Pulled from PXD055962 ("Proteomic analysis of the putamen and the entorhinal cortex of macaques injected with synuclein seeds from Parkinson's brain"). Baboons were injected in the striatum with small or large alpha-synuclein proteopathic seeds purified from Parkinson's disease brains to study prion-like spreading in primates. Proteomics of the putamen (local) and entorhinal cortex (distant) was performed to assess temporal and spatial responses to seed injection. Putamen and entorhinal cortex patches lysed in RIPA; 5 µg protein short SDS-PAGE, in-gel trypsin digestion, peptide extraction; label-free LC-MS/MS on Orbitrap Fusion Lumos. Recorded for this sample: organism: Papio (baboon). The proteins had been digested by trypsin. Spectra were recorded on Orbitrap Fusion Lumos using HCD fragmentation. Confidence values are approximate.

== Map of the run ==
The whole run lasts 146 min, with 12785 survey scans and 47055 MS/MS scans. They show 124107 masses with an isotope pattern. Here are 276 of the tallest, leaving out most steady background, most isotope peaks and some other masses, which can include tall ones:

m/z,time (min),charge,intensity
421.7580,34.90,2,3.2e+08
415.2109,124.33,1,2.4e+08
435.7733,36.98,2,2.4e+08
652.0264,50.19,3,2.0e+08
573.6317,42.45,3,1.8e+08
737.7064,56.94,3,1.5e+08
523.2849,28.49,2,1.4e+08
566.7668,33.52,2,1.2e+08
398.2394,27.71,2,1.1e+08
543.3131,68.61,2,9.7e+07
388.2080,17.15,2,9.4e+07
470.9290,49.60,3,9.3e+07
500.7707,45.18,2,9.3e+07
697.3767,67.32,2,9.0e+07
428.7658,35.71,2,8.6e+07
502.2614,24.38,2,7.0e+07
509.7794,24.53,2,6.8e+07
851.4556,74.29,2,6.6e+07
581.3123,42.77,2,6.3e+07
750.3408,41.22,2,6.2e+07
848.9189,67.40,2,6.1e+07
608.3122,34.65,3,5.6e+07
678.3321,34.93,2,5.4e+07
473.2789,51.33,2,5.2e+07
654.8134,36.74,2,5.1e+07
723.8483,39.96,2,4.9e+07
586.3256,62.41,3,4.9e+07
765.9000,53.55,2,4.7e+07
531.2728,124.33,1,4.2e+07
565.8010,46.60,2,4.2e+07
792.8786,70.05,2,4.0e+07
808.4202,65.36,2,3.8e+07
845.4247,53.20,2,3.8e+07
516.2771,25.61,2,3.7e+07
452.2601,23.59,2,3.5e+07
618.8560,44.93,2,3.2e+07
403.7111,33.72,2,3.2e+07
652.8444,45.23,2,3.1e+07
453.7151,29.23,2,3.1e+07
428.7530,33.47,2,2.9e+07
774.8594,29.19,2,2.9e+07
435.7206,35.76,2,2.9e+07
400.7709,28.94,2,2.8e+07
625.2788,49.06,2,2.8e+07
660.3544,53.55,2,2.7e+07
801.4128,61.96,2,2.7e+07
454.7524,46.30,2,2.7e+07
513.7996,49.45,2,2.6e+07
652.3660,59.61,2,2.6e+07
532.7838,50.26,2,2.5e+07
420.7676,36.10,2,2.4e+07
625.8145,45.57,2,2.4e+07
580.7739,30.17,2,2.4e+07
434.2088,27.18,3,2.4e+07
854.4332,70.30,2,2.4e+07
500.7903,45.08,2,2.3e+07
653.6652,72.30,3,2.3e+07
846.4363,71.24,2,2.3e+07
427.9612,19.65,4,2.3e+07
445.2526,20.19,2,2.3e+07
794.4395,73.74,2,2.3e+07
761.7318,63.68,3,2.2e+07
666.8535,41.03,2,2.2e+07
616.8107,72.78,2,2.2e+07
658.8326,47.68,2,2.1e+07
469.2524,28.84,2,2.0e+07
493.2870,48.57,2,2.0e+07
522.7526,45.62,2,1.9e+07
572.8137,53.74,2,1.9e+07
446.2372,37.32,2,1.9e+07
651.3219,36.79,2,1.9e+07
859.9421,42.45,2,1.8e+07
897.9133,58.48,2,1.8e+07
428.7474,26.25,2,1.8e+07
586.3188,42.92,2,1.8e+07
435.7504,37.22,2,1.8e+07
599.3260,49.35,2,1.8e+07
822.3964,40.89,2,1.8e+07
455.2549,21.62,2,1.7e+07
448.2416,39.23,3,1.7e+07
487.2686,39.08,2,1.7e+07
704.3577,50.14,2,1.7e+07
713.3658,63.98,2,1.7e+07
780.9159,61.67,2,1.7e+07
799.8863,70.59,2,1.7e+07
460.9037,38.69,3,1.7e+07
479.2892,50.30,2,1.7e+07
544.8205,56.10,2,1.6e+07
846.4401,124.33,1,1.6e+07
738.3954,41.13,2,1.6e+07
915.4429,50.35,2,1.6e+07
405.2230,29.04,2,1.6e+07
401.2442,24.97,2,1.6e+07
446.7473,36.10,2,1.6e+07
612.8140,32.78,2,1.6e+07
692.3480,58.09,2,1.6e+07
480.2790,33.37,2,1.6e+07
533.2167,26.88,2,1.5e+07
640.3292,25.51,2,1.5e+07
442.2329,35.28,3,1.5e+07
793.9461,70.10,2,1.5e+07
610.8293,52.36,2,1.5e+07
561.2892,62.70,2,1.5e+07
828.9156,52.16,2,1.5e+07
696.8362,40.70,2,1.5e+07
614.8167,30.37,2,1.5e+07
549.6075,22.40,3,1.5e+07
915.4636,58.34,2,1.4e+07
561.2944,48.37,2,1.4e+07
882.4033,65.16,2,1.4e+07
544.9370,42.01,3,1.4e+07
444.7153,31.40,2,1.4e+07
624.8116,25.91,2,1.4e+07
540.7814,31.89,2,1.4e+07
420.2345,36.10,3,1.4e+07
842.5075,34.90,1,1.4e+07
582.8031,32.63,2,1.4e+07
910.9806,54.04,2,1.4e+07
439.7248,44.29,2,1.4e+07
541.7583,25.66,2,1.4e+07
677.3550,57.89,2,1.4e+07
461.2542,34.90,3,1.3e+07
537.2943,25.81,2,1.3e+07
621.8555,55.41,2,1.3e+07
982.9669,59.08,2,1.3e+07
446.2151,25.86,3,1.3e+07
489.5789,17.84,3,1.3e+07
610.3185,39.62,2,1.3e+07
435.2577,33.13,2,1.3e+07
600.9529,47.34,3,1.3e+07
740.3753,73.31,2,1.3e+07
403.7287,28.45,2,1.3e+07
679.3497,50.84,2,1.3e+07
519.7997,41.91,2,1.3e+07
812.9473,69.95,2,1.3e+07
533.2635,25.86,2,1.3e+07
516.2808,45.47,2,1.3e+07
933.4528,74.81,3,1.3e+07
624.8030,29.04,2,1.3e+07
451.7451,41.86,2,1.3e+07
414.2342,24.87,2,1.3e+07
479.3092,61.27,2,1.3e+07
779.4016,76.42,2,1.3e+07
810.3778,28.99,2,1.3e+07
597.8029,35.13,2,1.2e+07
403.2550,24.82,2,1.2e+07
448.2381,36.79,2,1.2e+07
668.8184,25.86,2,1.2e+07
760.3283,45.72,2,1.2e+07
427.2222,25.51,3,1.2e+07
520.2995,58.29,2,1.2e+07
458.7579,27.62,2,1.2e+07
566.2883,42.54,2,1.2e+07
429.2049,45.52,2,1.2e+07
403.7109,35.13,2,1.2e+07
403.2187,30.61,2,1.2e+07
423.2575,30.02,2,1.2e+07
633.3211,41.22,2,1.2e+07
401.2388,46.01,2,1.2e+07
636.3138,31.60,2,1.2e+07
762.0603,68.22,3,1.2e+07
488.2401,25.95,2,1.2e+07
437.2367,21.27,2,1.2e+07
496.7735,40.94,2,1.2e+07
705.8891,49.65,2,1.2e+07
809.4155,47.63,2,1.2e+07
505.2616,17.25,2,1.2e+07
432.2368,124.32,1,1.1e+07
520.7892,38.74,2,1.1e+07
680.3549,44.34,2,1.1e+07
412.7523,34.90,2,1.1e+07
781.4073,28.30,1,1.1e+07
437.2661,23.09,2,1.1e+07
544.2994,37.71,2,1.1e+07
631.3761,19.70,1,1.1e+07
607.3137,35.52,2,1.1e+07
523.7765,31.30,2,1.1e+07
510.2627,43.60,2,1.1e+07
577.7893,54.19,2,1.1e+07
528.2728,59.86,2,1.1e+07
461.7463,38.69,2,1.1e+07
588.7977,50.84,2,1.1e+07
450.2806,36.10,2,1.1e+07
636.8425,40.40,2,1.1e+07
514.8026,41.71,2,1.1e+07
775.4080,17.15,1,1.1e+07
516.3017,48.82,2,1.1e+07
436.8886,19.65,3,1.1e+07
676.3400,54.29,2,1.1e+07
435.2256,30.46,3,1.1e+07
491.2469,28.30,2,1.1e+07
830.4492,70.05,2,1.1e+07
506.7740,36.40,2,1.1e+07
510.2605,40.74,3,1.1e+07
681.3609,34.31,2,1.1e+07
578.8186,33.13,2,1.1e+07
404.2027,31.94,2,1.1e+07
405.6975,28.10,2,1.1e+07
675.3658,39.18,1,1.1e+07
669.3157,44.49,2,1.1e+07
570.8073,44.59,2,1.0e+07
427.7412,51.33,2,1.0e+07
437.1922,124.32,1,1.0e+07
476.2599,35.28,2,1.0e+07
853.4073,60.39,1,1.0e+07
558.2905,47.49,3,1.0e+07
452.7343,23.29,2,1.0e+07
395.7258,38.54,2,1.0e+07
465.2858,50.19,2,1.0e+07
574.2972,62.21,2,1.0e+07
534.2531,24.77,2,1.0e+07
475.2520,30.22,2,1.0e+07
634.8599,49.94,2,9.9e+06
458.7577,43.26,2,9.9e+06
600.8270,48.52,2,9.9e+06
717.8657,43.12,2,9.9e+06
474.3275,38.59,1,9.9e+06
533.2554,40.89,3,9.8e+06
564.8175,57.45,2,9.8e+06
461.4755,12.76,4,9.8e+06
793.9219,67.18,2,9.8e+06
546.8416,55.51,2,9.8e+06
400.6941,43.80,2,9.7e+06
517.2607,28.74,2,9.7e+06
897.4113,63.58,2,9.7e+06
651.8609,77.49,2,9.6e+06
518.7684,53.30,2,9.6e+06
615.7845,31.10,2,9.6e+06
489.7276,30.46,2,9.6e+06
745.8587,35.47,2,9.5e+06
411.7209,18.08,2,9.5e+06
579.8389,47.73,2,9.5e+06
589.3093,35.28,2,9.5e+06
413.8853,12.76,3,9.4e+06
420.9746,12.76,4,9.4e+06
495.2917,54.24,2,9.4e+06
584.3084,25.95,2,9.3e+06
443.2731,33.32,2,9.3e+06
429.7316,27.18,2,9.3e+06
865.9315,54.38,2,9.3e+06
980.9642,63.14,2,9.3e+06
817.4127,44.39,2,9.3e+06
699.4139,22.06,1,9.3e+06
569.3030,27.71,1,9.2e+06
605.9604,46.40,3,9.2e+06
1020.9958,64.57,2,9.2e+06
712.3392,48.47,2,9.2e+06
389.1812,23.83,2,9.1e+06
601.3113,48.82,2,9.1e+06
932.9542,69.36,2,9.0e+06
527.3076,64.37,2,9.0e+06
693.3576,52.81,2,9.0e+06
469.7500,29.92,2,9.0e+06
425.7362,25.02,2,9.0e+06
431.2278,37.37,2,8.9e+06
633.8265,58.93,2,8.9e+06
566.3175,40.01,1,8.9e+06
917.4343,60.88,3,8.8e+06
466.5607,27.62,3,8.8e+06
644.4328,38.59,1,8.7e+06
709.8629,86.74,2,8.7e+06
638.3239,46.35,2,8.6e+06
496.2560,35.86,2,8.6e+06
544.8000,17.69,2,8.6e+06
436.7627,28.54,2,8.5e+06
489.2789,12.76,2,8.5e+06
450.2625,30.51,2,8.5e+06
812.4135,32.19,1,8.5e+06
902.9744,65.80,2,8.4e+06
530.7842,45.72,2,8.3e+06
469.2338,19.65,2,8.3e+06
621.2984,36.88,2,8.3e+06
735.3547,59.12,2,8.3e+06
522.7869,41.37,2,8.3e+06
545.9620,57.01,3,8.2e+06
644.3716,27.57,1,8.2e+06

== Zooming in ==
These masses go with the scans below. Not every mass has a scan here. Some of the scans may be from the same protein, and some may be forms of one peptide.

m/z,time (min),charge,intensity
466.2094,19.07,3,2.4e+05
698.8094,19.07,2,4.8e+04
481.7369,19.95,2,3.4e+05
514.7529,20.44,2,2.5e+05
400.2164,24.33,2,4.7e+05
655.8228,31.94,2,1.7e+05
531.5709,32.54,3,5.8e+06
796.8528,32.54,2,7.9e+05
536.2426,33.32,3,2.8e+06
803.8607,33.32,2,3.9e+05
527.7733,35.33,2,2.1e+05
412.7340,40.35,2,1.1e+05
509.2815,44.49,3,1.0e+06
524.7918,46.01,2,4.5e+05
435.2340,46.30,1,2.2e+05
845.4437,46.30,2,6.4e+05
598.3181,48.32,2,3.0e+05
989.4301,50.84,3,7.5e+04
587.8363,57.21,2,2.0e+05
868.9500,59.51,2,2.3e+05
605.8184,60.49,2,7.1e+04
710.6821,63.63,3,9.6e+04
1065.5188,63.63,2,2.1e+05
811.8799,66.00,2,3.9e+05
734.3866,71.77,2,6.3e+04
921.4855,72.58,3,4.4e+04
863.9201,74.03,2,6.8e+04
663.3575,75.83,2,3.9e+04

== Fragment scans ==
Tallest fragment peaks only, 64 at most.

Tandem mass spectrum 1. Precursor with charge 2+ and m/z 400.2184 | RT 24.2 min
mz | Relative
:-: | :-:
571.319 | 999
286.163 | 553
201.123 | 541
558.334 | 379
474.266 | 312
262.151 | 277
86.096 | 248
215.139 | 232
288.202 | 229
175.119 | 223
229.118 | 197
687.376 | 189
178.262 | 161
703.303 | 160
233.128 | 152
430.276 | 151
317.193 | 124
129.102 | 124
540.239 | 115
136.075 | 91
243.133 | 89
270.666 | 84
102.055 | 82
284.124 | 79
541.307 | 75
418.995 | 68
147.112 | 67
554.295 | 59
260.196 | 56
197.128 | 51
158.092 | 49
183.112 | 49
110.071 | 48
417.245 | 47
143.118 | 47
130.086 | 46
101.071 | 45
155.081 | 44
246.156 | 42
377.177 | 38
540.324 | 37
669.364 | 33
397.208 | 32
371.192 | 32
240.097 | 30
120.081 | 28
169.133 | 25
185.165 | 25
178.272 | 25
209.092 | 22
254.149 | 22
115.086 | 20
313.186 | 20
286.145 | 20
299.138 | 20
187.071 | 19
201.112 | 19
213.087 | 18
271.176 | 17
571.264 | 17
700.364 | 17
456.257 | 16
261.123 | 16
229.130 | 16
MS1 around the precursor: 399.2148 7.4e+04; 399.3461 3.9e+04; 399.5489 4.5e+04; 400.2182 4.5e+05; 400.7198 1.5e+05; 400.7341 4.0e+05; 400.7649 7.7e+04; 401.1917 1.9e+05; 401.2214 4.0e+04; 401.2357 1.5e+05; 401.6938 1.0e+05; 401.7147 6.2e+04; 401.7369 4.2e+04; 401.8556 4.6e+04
What it could be: {"VEPGELR": "99%"}
Marked peaks: y5 = 571.319, y5++ = 286.163, a2 = 201.123, y4 = 474.266, immonium L/I = 86.096, internal EL-CO = 215.139, y2 = 288.202, y1 = 175.119, b2 = 229.118, internal EL = 243.133, immonium E = 102.055, internal EPG = 284.124, y5-NH3 = 554.295, y1-NH3 = 158.092, y3 = 417.245, internal PG = 155.081, internal PGEL = 397.208, internal GE = 187.071, y2-NH3 = 271.176, y6 = 700.364, y4-H2O = 456.257

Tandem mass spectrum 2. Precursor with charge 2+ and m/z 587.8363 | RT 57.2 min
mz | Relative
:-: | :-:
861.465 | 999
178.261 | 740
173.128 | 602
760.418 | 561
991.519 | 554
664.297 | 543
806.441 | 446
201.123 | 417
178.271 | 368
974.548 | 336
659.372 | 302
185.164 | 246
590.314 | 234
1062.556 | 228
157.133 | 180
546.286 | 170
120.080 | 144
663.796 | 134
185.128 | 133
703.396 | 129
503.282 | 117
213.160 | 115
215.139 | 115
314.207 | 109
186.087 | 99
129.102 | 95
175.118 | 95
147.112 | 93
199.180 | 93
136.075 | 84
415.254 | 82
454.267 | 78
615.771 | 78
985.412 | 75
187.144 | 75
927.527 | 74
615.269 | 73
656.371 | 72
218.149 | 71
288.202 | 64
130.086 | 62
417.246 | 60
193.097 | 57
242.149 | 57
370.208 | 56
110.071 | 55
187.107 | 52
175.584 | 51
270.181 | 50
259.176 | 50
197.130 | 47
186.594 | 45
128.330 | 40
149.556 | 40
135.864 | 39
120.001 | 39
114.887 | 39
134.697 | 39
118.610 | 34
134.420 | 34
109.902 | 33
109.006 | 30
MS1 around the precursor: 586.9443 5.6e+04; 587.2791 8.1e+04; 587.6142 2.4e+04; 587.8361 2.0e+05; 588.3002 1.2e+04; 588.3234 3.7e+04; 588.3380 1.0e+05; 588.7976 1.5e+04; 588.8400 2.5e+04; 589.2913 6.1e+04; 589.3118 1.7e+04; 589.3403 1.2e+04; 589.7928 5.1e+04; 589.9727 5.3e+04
What it could be: {"SLITGLSGLDAK": "99%"}
Marked peaks: y9 = 861.465, a2 = 173.128, y8 = 760.418, b2 = 201.123, y10 = 974.548, y6 = 590.314, y7 = 703.396, y5 = 503.282, b3 = 314.207, y1-H2O = 129.102, y1 = 147.112, b4 = 415.254, b5-H2O = 454.267, y2 = 218.149, y1-NH3 = 130.086

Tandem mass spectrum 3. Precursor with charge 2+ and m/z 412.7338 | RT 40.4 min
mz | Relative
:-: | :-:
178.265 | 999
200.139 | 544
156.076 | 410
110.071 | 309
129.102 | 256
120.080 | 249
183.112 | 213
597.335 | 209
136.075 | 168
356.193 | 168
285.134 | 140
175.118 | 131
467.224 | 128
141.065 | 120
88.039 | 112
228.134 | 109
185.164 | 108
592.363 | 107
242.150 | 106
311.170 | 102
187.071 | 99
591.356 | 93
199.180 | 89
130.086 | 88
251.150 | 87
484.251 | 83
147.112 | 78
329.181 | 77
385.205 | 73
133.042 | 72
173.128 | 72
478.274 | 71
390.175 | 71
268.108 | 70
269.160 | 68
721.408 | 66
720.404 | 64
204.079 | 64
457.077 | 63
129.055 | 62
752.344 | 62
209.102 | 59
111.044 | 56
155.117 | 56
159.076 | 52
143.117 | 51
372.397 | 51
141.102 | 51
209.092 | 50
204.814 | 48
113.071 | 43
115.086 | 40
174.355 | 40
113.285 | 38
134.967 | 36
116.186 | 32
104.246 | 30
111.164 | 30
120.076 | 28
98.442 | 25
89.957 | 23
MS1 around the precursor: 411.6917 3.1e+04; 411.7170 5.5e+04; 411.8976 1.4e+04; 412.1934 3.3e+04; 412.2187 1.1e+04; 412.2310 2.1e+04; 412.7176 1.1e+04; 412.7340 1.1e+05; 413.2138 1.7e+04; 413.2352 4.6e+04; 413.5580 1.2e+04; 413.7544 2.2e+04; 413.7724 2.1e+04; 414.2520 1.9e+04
What it could be: {"NLLQSIH": "99%"}
Marked peaks: a2 = 200.139, y1 = 156.076, immonium H = 110.071, y5 = 597.335, y3 = 356.193, y4-NH3 = 467.224, b2 = 228.134, internal LQS-H2O = 311.170, y2-H2O = 251.150, y4 = 484.251, internal LQS = 329.181, y2 = 269.160

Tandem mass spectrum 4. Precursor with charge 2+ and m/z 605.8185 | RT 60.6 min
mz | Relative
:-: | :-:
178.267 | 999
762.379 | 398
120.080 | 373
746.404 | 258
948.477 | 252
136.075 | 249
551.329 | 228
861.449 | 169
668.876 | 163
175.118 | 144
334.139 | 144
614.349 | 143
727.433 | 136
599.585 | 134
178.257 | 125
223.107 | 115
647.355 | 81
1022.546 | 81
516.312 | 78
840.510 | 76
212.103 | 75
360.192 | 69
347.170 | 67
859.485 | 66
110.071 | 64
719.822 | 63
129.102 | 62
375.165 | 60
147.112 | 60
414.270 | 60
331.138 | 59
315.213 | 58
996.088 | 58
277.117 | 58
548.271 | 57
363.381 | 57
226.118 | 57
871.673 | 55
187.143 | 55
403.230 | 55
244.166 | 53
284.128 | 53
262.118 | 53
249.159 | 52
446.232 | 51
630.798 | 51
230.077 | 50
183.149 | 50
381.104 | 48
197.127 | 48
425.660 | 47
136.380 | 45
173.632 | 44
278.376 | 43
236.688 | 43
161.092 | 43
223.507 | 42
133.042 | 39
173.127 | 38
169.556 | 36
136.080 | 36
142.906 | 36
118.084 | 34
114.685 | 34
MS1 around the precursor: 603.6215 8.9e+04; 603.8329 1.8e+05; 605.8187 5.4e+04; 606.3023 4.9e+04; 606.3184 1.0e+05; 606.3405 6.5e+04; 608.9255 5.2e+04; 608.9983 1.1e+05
What it could be: {"TSYLTELIDR": "99%"}
Marked peaks: y6 = 746.404, immonium Y = 136.075, y1 = 175.118, b3-H2O = 334.139, y8 = 1022.546, y4 = 516.312, y7 = 859.485, b5-H2O = 548.271, y3 = 403.230, a2 = 161.092

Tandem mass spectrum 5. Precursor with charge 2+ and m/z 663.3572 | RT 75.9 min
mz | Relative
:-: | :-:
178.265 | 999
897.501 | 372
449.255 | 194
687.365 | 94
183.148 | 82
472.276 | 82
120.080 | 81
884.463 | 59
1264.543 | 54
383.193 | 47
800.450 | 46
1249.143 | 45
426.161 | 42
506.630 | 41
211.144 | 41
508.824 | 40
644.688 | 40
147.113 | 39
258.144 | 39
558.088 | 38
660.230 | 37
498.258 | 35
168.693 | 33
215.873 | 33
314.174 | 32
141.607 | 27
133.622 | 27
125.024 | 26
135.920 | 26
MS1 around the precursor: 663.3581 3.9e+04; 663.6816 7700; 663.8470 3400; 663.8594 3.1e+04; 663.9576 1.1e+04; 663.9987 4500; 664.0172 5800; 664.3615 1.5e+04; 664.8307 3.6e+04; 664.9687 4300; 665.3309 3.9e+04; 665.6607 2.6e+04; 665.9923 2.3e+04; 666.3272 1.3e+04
What it could be: {"(-17.03)-QGFLPLNTPVEK": "90%"}
Marked peaks: y8 = 897.501, y8++ = 449.255, y6 = 687.365, y4 = 472.276, immonium F = 120.080, y7 = 800.450, y1 = 147.113, y2-H2O = 258.144

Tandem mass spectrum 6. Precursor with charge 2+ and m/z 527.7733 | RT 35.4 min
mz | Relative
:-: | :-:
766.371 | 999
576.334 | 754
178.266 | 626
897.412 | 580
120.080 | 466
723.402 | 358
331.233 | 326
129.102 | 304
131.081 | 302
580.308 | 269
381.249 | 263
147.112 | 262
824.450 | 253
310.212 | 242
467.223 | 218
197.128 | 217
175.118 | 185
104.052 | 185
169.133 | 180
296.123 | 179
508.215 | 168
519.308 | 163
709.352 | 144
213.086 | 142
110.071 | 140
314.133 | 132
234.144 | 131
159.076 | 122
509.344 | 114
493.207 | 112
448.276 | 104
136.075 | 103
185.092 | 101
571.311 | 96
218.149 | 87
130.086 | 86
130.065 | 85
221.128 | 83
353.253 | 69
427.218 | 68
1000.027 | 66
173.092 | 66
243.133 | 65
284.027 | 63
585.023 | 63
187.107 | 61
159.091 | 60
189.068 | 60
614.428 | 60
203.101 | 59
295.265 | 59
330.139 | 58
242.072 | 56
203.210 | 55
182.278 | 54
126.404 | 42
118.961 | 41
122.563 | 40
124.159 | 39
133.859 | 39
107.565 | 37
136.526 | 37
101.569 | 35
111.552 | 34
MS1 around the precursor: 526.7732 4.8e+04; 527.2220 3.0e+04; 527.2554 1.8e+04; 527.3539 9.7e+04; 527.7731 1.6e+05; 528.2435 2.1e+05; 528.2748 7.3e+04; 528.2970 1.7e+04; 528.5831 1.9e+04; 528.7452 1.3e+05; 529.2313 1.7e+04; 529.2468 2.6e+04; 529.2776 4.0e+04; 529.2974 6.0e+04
What it could be: {"ETTFGATLSK": "99%"}
Marked peaks: y6 = 576.334, immonium F = 120.080, y7 = 723.402, y1-H2O = 129.102, y1 = 147.112, y8 = 824.450, y5 = 519.308, b2-H2O = 213.086, b3-H2O = 314.133, y2 = 234.144, y4 = 448.276, y1-NH3 = 130.086, a2 = 203.101

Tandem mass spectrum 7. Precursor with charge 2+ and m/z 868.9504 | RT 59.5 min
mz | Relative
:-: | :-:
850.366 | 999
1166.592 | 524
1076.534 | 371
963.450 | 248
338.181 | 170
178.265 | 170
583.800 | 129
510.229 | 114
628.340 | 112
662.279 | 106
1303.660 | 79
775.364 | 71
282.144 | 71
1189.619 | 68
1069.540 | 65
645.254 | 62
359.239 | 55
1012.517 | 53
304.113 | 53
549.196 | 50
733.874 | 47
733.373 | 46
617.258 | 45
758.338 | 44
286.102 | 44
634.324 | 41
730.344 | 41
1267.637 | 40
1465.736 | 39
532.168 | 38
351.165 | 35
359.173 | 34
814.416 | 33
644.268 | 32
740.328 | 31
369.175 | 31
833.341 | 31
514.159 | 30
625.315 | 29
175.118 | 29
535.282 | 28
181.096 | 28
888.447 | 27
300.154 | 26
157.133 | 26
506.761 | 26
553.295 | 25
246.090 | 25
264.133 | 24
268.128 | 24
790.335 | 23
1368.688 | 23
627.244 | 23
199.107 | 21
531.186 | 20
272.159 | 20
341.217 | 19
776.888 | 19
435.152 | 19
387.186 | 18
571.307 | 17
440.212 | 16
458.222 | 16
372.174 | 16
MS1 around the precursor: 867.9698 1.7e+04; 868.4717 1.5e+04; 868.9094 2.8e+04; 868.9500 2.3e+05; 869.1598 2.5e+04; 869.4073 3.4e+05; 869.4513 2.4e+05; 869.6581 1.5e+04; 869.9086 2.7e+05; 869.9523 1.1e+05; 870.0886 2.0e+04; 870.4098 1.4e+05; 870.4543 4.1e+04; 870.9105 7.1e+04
What it could be: {"AISPTTPGPTWPGDALR": "99%"}
Marked peaks: y11 = 1166.592, y11++ = 583.800, y6 = 628.340, internal PTT-H2O = 282.144, y10 = 1069.540, y3 = 359.239, y9 = 1012.517, y14++ isotope = 733.874, y14++ = 733.373, y12++ = 634.324, y12 = 1267.637, y14 = 1465.736, y7 = 814.416, y12-H2O++ = 625.315, y1 = 175.118, internal PTT = 300.154, a2 = 157.133, y9++ = 506.761, b6-H2O = 553.295, y13 = 1368.688, b3 = 272.159, y15++ = 776.888, internal SPTT = 387.186, b6 = 571.307

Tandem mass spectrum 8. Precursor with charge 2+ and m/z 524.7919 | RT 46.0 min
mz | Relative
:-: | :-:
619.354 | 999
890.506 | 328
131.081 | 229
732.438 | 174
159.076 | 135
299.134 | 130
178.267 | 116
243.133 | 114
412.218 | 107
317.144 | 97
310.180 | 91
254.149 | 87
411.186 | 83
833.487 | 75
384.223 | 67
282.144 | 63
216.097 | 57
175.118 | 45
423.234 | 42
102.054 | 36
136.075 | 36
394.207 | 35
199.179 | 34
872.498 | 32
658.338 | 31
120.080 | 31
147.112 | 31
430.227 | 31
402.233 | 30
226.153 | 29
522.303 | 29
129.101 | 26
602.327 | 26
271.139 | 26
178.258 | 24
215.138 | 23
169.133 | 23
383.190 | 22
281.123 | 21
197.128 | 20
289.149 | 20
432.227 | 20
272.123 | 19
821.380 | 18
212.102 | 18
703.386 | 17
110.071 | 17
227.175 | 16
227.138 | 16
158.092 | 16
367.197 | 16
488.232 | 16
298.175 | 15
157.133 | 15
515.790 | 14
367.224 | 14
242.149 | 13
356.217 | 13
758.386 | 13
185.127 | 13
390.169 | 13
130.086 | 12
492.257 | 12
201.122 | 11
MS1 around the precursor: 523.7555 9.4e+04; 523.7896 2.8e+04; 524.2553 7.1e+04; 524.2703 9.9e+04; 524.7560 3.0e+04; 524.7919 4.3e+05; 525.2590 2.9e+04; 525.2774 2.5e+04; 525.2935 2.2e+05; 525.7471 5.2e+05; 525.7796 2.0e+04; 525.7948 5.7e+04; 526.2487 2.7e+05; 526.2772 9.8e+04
What it could be: {"SAGTLPVTFR": "99%"}
Marked peaks: y5 = 619.354, y8 = 890.506, a2 = 131.081, y6 = 732.438, b2 = 159.076, b4-H2O = 299.134, b5-H2O = 412.218, b4 = 317.144, y5++ = 310.180, y7 = 833.487, b3 = 216.097, y1 = 175.118, y3 = 423.234, y8-H2O = 872.498, immonium F = 120.080, b5 = 430.227, a5 = 402.233, y4 = 522.303, y5-NH3 = 602.327, internal TL = 215.138, internal PV-CO = 169.133, internal PV = 197.128, a4 = 289.149, y1-NH3 = 158.092, internal PVT = 298.175, precursor-H2O++ = 515.790, internal VT = 201.122

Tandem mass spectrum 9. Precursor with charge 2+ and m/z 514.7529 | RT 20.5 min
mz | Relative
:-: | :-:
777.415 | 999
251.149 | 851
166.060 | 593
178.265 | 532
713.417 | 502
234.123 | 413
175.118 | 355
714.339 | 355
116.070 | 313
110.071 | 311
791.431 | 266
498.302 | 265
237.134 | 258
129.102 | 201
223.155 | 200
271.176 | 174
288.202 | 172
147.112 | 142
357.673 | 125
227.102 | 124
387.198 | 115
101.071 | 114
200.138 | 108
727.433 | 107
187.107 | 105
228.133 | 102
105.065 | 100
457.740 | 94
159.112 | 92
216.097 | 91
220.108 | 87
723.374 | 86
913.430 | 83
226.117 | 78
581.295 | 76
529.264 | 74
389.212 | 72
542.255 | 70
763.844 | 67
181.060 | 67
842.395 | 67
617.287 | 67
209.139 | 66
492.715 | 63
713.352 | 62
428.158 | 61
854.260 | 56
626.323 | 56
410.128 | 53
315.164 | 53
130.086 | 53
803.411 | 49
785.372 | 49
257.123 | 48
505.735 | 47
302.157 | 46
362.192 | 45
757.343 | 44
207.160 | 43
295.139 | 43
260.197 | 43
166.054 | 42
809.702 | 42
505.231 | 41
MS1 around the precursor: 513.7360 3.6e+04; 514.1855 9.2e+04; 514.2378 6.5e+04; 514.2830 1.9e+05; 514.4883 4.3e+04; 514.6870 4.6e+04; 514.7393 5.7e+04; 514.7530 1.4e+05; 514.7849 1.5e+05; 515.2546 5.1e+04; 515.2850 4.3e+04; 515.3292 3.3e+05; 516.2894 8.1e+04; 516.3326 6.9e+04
What it could be: {"DKDVAGQAQP": "65%", "SVQPPSEER": "10%"}
More than one peptide fits the precursor and some of the fragments.
Marked peaks (top candidate): b7 = 714.339, y1 = 116.070, b7++ = 357.673, b2-NH3 = 227.102, immonium Q = 101.071, b9 = 913.430, b2-H2O = 226.117, b5 = 529.264, y3 = 315.164, b8 = 785.372

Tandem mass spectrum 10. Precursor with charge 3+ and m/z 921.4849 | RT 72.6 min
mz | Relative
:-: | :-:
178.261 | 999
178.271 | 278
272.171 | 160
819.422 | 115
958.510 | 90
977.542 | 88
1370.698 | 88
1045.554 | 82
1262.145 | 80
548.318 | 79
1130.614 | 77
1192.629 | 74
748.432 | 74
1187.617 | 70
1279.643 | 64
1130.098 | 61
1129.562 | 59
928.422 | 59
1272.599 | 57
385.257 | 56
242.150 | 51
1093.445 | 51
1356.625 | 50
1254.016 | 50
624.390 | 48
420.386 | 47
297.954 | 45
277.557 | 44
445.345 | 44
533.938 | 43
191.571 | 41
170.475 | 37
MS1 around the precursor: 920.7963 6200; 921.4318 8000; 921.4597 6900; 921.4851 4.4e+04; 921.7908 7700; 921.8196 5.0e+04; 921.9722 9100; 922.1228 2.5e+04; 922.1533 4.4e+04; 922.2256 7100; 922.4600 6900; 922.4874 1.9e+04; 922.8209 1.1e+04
What it could be: {"GAIFDGIQRPLSDISSQTQSIYIPR": "99%"}
Marked peaks: y2 = 272.171, b9 = 958.510, y8 = 977.542, b13 = 1370.698, y4 = 548.318, y10 = 1192.629, y6 = 748.432, y21++ = 1187.617, y11 = 1279.643, y20++ = 1130.098, y3 = 385.257, b3 = 242.150

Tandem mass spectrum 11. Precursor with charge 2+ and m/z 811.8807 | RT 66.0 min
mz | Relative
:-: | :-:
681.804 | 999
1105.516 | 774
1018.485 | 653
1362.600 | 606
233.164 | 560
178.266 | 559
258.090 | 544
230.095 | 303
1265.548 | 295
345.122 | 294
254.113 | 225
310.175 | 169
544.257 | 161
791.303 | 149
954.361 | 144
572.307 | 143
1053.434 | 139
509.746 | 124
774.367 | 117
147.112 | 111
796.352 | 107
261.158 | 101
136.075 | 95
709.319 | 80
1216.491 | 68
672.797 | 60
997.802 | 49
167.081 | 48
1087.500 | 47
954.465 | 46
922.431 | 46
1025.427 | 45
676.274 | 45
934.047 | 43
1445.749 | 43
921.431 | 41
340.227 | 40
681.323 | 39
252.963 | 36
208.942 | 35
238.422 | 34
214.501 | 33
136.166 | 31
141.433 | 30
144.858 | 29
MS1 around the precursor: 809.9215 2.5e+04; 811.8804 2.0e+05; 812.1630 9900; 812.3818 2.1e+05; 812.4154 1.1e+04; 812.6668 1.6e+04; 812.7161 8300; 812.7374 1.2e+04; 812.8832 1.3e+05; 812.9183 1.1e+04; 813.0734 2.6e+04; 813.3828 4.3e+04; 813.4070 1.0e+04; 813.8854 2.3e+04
What it could be: {"FIPC(+57.02)SPFSDYVYK": "99%"}
Marked peaks: y11++ = 681.804, y9 = 1105.516, y8 = 1018.485, y11 = 1362.600, a2 = 233.164, internal PC(+57.02) = 258.090, internal PC(+57.02)-CO = 230.095, y10 = 1265.548, internal PC(+57.02)S = 345.122, y2 = 310.175, y9-H2O++ = 544.257, y4 = 572.307, y8++ = 509.746, y6 = 774.367, y1 = 147.112, b2 = 261.158, immonium Y = 136.075, internal PFSDYV = 709.319, y11-H2O++ = 672.797, y9-H2O = 1087.500, y7 isotope = 922.431, internal PC(+57.02)SPFS = 676.274, y7 = 921.431

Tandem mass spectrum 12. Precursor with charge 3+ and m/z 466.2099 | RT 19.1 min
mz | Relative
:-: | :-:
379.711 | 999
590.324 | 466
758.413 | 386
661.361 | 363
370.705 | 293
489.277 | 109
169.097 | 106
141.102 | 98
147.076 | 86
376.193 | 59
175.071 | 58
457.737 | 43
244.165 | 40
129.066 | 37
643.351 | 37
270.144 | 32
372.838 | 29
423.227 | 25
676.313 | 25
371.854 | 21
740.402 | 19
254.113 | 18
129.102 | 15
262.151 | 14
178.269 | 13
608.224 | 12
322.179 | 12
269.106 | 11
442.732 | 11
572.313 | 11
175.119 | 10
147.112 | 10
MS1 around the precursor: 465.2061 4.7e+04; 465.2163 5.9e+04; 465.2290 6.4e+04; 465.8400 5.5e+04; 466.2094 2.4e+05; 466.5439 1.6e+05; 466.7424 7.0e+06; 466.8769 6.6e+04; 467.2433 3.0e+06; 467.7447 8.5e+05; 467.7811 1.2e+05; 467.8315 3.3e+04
What it could be: {"MHDSHLSSEEPK": "90%"}
Marked peaks: y2 = 244.165, y6 = 676.313, y1-H2O = 129.102, b5 = 608.224, b2 = 269.106, y1 = 147.112

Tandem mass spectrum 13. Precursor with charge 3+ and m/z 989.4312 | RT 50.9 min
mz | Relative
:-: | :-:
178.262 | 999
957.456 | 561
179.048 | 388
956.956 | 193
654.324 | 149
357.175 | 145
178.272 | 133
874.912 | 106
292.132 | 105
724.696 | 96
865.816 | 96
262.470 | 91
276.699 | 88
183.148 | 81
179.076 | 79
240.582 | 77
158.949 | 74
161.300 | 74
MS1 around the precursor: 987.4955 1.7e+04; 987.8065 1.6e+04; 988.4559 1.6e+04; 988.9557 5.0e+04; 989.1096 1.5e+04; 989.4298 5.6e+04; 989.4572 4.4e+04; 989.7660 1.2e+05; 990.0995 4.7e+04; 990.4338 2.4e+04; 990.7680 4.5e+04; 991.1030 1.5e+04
What it could be: {"SPATPQAKPDGVTATAADEEEDEYSGGLC(+57.02)": "60%"}
Marked peaks: y1 = 179.048, b4 = 357.175, y2 = 292.132

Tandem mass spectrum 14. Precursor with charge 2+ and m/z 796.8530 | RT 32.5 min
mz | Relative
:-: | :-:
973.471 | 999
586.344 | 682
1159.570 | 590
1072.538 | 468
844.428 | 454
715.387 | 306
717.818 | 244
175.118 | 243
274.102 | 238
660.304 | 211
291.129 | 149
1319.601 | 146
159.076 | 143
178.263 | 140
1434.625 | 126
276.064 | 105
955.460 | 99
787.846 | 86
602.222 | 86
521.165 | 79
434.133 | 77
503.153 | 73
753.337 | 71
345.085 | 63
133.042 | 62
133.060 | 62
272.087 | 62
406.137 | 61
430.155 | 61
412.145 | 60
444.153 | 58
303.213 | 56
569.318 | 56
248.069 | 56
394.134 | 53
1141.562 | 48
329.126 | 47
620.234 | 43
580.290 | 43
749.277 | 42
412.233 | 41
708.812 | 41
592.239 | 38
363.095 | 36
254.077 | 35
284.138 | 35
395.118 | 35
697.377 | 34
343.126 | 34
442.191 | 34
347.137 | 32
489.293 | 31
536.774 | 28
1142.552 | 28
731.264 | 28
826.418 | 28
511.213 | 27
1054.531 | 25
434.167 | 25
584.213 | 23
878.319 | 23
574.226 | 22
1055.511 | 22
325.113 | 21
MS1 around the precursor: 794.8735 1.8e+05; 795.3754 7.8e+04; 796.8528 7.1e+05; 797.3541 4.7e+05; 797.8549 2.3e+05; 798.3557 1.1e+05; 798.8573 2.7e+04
What it could be: {"SADC(+57.02)SVEEEPWKR": "99%"}
Marked peaks: y7 = 973.471, y4 = 586.344, y9 = 1159.570, y8 = 1072.538, y6 = 844.428, y5 = 715.387, y11++ = 717.818, y1 = 175.118, b3 = 274.102, y10++ = 660.304, y10 = 1319.601, b2 = 159.076, y11 = 1434.625, internal DC(+57.02) = 276.064, y7-H2O = 955.460, precursor-H2O++ = 787.846, b6-H2O = 602.222, b5 = 521.165, b4 = 434.133, b5-H2O = 503.153, y12++ = 753.337, internal DC(+57.02)S-H2O = 345.085, immonium C(cam) = 133.042, a4 = 406.137, y2 = 303.213, y4-NH3 = 569.318, internal C(+57.02)S = 248.069, y9-H2O = 1141.562, internal C(+57.02)SV-H2O = 329.126, b6 = 620.234, y9++ = 580.290, b7 = 749.277, internal PWK = 412.233, y11-H2O++ = 708.812, a6 = 592.239, internal DC(+57.02)S = 363.095, internal PW = 284.138, y5-H2O = 697.377, internal C(+57.02)SV = 347.137, y3 = 489.293, y8++ = 536.774, y9-NH3 = 1142.552, b7-H2O = 731.264, y6-H2O = 826.418, y8-H2O = 1054.531, b8 = 878.319, y8-NH3 = 1055.511

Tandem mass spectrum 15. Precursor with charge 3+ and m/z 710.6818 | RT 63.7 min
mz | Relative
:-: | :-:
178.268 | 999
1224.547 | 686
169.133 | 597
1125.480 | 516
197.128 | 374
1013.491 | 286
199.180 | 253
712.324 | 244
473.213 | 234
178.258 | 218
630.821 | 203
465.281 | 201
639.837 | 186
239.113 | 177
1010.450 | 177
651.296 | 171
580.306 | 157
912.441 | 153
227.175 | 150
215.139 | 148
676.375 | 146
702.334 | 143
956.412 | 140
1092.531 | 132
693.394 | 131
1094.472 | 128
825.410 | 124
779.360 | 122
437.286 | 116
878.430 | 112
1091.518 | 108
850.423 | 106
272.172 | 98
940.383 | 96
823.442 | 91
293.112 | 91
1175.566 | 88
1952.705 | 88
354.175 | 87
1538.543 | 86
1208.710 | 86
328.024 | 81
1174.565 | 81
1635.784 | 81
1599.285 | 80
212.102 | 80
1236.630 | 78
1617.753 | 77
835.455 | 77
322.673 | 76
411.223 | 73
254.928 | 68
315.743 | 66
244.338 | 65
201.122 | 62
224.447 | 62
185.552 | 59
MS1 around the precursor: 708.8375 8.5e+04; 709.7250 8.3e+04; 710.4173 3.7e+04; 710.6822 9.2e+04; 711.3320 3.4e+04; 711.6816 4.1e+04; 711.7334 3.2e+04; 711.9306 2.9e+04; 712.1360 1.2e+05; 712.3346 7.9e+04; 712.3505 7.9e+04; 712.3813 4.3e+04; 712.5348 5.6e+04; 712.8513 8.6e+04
What it could be: {"YESSALPAGQLTSLSEYASR": "90%"}
Marked peaks: y9 = 1013.491, y6 = 712.324, b6 = 651.296, y8 = 912.441, y7 = 825.410, b2 = 293.112, y11-H2O = 1236.630, b16-NH3 = 1617.753

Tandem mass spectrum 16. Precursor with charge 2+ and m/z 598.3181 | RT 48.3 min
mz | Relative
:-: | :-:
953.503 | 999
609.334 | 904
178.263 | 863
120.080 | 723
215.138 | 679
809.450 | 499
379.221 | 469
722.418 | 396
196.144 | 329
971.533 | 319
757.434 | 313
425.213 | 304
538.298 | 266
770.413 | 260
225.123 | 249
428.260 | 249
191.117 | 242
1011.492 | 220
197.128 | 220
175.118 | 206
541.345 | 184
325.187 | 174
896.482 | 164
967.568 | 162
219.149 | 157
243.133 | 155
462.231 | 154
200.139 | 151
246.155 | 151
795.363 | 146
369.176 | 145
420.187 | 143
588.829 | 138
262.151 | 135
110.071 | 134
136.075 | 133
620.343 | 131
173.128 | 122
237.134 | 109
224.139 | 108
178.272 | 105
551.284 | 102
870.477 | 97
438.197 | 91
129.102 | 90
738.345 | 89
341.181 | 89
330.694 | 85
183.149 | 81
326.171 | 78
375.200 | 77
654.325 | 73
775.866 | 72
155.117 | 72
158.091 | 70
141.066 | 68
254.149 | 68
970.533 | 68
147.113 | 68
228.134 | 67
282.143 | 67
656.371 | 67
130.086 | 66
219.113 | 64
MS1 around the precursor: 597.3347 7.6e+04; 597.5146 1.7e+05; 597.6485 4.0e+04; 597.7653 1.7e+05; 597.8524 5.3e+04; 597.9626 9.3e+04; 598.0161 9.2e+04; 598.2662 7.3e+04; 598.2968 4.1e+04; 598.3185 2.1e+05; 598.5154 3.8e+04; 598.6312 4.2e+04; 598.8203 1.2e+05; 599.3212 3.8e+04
What it could be: {"ELGSSIALYSR": "99%"}
Marked peaks: y9 = 953.503, y5 = 609.334, a2 = 215.138, y7 = 809.450, y6 = 722.418, y3 = 425.213, y4 = 538.298, b2-H2O = 225.123, y1 = 175.118, y8 = 896.482, b2 = 243.133, b4-H2O = 369.176, y2 = 262.151, immonium Y = 136.075, y1-NH3 = 158.091, b3-H2O = 282.143

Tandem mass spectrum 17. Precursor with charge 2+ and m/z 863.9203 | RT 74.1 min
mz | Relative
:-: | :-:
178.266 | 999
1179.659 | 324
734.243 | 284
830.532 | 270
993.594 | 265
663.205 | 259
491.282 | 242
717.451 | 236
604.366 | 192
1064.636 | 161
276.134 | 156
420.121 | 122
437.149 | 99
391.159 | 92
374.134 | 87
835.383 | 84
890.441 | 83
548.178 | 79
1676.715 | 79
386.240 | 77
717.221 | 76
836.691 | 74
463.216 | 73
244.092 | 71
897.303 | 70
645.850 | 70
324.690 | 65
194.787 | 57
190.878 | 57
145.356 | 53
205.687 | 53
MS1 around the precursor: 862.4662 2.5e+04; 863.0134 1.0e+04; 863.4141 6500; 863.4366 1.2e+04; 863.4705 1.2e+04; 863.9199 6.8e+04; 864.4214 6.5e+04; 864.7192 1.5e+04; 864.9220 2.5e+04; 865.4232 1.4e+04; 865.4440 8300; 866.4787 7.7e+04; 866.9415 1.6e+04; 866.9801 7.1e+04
What it could be: {"C(+39.99)EFQDAYILLSEKK": "70%"}
Marked peaks: y10 = 1179.659, b6 = 734.243, y7 = 830.532, y8 = 993.594, b5 = 663.205, y4 = 491.282, y6 = 717.451, y5 = 604.366, y9 = 1064.636, internal FQ = 276.134, b3 = 420.121, internal FQD = 391.159, b4 = 548.178, y3-H2O = 386.240, b6-NH3 = 717.221, internal DAYI = 463.216, internal QD = 244.092, b7 = 897.303, y11-NH3++ = 645.850

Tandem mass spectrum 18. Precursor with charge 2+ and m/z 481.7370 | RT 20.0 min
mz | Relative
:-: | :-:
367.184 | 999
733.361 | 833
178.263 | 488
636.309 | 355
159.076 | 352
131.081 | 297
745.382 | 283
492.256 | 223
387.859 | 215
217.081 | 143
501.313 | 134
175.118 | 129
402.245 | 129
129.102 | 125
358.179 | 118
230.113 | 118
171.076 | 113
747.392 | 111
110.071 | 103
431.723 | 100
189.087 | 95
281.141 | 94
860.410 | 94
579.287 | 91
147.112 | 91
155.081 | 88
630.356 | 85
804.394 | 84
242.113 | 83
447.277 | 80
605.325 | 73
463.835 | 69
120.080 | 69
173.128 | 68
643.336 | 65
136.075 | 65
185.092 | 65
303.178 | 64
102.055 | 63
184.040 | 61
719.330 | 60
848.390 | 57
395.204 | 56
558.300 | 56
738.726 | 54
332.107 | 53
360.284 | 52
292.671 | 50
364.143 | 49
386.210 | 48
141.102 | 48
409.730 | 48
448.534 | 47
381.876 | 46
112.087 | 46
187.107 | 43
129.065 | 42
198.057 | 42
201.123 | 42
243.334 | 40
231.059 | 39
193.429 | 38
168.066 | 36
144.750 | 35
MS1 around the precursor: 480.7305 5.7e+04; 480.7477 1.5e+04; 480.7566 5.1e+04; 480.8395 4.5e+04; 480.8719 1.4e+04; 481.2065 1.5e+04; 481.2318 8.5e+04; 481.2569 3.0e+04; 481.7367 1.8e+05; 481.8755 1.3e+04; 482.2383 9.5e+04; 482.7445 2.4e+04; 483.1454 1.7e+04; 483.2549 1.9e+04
What it could be: {"SAAPGSPGYR": "99%"}
Marked peaks: y7++ = 367.184, y7 = 733.361, y6 = 636.309, b2 = 159.076, a2 = 131.081, y4 = 492.256, y1 = 175.118, y7-H2O++ = 358.179, b3 = 230.113, y5-H2O++ = 281.141, y5 = 579.287, internal PG = 155.081, y8 = 804.394, internal PGS = 242.113, immonium Y = 136.075, internal SP = 185.092, y3 = 395.204, immonium R-NH3 = 112.087

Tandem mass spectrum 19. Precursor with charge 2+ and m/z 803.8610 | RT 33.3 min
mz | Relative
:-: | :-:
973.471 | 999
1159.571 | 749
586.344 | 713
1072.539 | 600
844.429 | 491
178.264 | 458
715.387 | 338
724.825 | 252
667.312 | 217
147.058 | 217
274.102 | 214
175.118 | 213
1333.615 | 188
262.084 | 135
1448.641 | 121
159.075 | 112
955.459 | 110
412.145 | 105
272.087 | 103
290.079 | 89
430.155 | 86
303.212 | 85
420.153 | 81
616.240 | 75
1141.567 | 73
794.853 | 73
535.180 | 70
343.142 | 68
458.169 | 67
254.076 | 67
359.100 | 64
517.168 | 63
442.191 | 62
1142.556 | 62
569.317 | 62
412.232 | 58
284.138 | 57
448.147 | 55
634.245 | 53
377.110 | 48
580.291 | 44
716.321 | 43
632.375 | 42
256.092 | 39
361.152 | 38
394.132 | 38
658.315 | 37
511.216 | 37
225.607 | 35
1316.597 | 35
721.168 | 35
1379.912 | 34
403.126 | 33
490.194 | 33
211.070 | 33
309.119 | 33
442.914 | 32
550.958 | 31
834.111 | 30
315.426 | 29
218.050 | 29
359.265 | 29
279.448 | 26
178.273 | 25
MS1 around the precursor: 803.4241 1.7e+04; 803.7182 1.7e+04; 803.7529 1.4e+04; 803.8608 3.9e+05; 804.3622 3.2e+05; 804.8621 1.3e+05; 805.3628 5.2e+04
Compared with scan 14, this peptide measures about 14.02 Da heavier. The peaks in common include that scan's y2, y4, y5, y6, y7, y8, y9 and y9++. Moved by the same mass, divided by the ion's charge: scan 14's b4 to 448.147, b5 to 535.180, b6 to 634.245, y10 to 1333.615, y10++ to 667.312.
What it could be: {"SADC(+71.04)SVEEEPWKR": "90%"}
Marked peaks: y7 = 973.471, y9 = 1159.571, y4 = 586.344, y8 = 1072.539, y6 = 844.429, y5 = 715.387, y11++ = 724.825, y10++ = 667.312, b3 = 274.102, y1 = 175.118, y10 = 1333.615, internal C(+71.04)S = 262.084, y11 = 1448.641, b2 = 159.075, y7-H2O = 955.459, internal DC(+71.04) = 290.079, y2 = 303.212, a4 = 420.153, b6-H2O = 616.240, y9-H2O = 1141.567, precursor-H2O++ = 794.853, b5 = 535.180, internal C(+71.04)SV-H2O = 343.142, internal DC(+71.04)S-H2O = 359.100, b5-H2O = 517.168, y4-NH3 = 569.317, internal PWK = 412.232, internal PW = 284.138, b4 = 448.147, b6 = 634.245, internal DC(+71.04)S = 377.110, y9++ = 580.291, b3-H2O = 256.092, internal C(+71.04)SV = 361.152, y10-NH3 = 1316.597, internal C(+71.04)SVE = 490.194

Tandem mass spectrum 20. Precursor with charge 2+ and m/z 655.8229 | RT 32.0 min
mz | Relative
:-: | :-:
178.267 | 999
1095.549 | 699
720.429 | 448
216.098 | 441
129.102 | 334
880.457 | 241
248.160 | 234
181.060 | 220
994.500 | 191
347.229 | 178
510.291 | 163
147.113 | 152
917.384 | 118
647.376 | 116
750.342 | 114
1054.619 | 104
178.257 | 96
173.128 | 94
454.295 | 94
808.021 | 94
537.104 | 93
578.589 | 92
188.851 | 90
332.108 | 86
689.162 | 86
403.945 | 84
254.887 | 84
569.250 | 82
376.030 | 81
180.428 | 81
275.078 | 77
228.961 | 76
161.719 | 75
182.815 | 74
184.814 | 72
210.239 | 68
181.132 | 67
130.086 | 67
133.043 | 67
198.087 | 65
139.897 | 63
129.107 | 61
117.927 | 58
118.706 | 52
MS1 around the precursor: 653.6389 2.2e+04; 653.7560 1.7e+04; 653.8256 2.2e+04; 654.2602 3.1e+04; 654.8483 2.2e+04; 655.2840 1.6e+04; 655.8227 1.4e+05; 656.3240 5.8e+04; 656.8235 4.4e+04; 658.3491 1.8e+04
What it could be: {"SQTNC(+57.02)PLYVTK": "99%"}
Marked peaks: y9 = 1095.549, y6 = 720.429, b2 = 216.098, y1-H2O = 129.102, y7 = 880.457, y2 = 248.160, y8 = 994.500, y3 = 347.229, y4 = 510.291, y1 = 147.113, internal NC(+57.02) = 275.078, y1-NH3 = 130.086, immonium C(cam) = 133.043, b2-H2O = 198.087

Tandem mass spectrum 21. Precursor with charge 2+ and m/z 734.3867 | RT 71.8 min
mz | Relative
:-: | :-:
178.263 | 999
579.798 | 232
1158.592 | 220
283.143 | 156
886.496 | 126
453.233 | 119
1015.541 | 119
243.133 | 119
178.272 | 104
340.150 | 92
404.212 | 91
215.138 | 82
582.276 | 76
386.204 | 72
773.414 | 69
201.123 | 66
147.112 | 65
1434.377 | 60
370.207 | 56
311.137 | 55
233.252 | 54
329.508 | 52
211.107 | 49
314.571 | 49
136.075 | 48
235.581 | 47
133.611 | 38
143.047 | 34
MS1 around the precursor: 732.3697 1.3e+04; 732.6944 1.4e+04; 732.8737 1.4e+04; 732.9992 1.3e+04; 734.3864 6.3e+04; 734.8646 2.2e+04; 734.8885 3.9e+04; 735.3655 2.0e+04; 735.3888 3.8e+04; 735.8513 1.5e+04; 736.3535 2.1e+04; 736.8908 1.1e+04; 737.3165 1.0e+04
What it could be: {"(-17.03)-QVELELQQIEQK": "99%"}
Marked peaks: y7 = 886.496, b4 = 453.233, y8 = 1015.541, b3 = 340.150, y3 = 404.212, b5 = 582.276, y3-H2O = 386.204, y6 = 773.414, y1 = 147.112, internal LQQ = 370.207, b2 = 211.107

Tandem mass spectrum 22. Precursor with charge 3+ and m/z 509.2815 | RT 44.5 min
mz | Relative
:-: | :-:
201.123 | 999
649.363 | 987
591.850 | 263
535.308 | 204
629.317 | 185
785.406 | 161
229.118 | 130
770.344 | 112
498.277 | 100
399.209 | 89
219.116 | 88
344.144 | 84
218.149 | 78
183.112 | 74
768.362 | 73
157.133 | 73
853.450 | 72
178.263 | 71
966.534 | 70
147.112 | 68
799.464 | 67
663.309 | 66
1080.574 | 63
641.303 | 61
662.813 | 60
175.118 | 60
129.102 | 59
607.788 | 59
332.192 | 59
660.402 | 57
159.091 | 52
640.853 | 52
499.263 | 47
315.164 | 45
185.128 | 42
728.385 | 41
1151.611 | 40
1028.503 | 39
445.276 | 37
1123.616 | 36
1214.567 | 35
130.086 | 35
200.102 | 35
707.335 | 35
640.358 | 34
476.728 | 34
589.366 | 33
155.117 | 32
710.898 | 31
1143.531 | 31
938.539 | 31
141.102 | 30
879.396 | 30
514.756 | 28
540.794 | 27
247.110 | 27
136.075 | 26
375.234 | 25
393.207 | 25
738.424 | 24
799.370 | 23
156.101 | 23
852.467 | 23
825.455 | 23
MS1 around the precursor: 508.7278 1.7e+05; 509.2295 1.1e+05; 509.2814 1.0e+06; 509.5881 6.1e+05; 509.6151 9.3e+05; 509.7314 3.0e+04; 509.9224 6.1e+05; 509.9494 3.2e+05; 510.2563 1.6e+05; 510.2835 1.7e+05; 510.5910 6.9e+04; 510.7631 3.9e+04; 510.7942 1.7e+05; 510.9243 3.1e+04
What it could be: {"DLDINRPGTVLNAK": "99%"}
Marked peaks: a2 = 201.123, y12++ = 649.363, y11++ = 591.850, y10++ = 535.308, b2 = 229.118, b3 = 344.144, y2 = 218.149, y1 = 147.112, y8 = 799.464, y1-H2O = 129.102, y3 = 332.192, y12-NH3++ = 640.853, internal DINR = 499.263, y3-NH3 = 315.164, y4 = 445.276, y1-NH3 = 130.086, y12-H2O++ = 640.358, y9-NH3 = 938.539

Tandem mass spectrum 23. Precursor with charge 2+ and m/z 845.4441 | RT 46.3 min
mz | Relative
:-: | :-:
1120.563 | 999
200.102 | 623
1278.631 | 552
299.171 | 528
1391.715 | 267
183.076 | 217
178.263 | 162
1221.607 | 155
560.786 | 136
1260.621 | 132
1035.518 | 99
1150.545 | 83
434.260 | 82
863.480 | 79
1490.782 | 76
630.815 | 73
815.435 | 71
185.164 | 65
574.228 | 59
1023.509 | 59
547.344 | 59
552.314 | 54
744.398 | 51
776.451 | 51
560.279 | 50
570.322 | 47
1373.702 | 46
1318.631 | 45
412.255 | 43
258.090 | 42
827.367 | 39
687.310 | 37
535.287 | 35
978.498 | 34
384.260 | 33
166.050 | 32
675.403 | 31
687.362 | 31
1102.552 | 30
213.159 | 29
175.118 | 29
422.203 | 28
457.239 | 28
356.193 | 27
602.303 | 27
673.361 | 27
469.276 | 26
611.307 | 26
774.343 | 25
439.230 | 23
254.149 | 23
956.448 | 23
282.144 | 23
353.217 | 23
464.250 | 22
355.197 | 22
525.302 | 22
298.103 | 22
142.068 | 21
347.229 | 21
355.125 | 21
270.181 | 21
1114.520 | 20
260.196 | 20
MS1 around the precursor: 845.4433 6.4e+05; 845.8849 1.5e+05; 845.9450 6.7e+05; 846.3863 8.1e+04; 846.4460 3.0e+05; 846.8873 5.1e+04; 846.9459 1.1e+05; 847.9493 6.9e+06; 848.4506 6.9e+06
What it could be: {"AQVIGTPC(+57.02)STQISSLK": "99%"}
Marked peaks: y10 = 1120.563, b2 = 200.102, y12 = 1278.631, b3 = 299.171, y13 = 1391.715, b2-NH3 = 183.076, y11 = 1221.607, y10++ = 560.786, y12-H2O = 1260.621, y4 = 434.260, y8 = 863.480, y14 = 1490.782, y12-H2O++ = 630.815, internal VI-CO = 185.164, internal PC(+57.02)STQ = 574.228, y9 = 1023.509, y5 = 547.344, b6-H2O = 552.314, y7 = 776.451, b6 = 570.322, y13-H2O = 1373.702, b4 = 412.255, internal PC(+57.02) = 258.090, internal PC(+57.02)STQI = 687.310, a4 = 384.260, y6 = 675.403, y13-H2O++ = 687.362, y10-H2O = 1102.552, internal VI = 213.159, y11-H2O++ = 602.303, b5 = 469.276, y11++ = 611.307, b3-NH3 = 282.144, y3 = 347.229, internal VIG = 270.181, y2 = 260.196

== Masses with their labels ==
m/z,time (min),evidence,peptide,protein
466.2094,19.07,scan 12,MHDSHLSSEEPK,SLC1A2
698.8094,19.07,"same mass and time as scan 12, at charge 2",MHDSHLSSEEPK,SLC1A2
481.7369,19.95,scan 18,SAAPGSPGYR,TRAP1
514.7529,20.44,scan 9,DKDVAGQAQP (uncertain),"SLC7A8, if the peptide is right"
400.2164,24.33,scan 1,VEPGELR,HAPLN2
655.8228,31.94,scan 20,SQTNC(+57.02)PLYVTK,DPYSL3
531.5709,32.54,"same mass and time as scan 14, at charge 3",SADC(+57.02)SVEEEPWKR,SLC1A2
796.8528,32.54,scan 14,SADC(+57.02)SVEEEPWKR,SLC1A2
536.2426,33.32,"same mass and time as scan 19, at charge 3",SADC(+71.04)SVEEEPWKR,SLC1A2
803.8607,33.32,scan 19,SADC(+71.04)SVEEEPWKR,SLC1A2
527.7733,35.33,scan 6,ETTFGATLSK,OMG
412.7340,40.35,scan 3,NLLQSIH,ERO1A
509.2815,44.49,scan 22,DLDINRPGTVLNAK,NDRG4
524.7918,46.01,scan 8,SAGTLPVTFR,SLC1A2
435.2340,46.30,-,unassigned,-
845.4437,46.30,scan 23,AQVIGTPC(+57.02)STQISSLK,OMG
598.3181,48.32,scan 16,ELGSSIALYSR,TRAP1
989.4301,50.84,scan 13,SPATPQAKPDGVTATAADEEEDEYSGGLC(+57.02) (uncertain),"NAPG, if the peptide is right"
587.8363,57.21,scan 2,SLITGLSGLDAK,SLC1A2
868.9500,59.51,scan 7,AISPTTPGPTWPGDALR,NCDN
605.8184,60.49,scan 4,TSYLTELIDR,STK24
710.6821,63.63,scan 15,YESSALPAGQLTSLSEYASR,TRAP1
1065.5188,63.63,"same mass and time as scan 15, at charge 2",YESSALPAGQLTSLSEYASR,TRAP1
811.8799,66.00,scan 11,FIPC(+57.02)SPFSDYVYK,DPYSL3
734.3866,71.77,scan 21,(-17.03)-QVELELQQIEQK,VPS52
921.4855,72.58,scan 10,GAIFDGIQRPLSDISSQTQSIYIPR,ATP6V1A
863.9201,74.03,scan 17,C(+39.99)EFQDAYILLSEKK (uncertain),"60 kDa heat shock protein, mitochondrial (A0A2I3MCE5), if the peptide is right"
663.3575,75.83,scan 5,(-17.03)-QGFLPLNTPVEK,RIMBP2

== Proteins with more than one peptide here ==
- Scans 2, 8, 12, 14 and 19: 4 peptides of Amino acid transporter (SLC1A2, A0A2I3LZQ5, Papio anubis). These scans cover residues 18-29, 100-111, 364-373 and 560-572 of its 574 residues.
- Scans 6 and 23: 2 peptides of Oligodendrocyte-myelin glycoprotein (OMG, A0A096N4E2, Papio anubis). These scans cover residues 247-262 and 311-320 of its 440 residues.
- Scans 11 and 20: 2 peptides of Dihydropyrimidinase like 3 (DPYSL3, A0A2I3LF07, Papio anubis). These scans cover residues 358-368 and 582-594 of its 684 residues.
- Scans 15, 16 and 18: 3 peptides of Heat shock protein 75 kDa, mitochondrial (TRAP1, A0A096NLD3, Papio anubis). These scans cover residues 221-230, 358-368 and 470-489 of its 704 residues.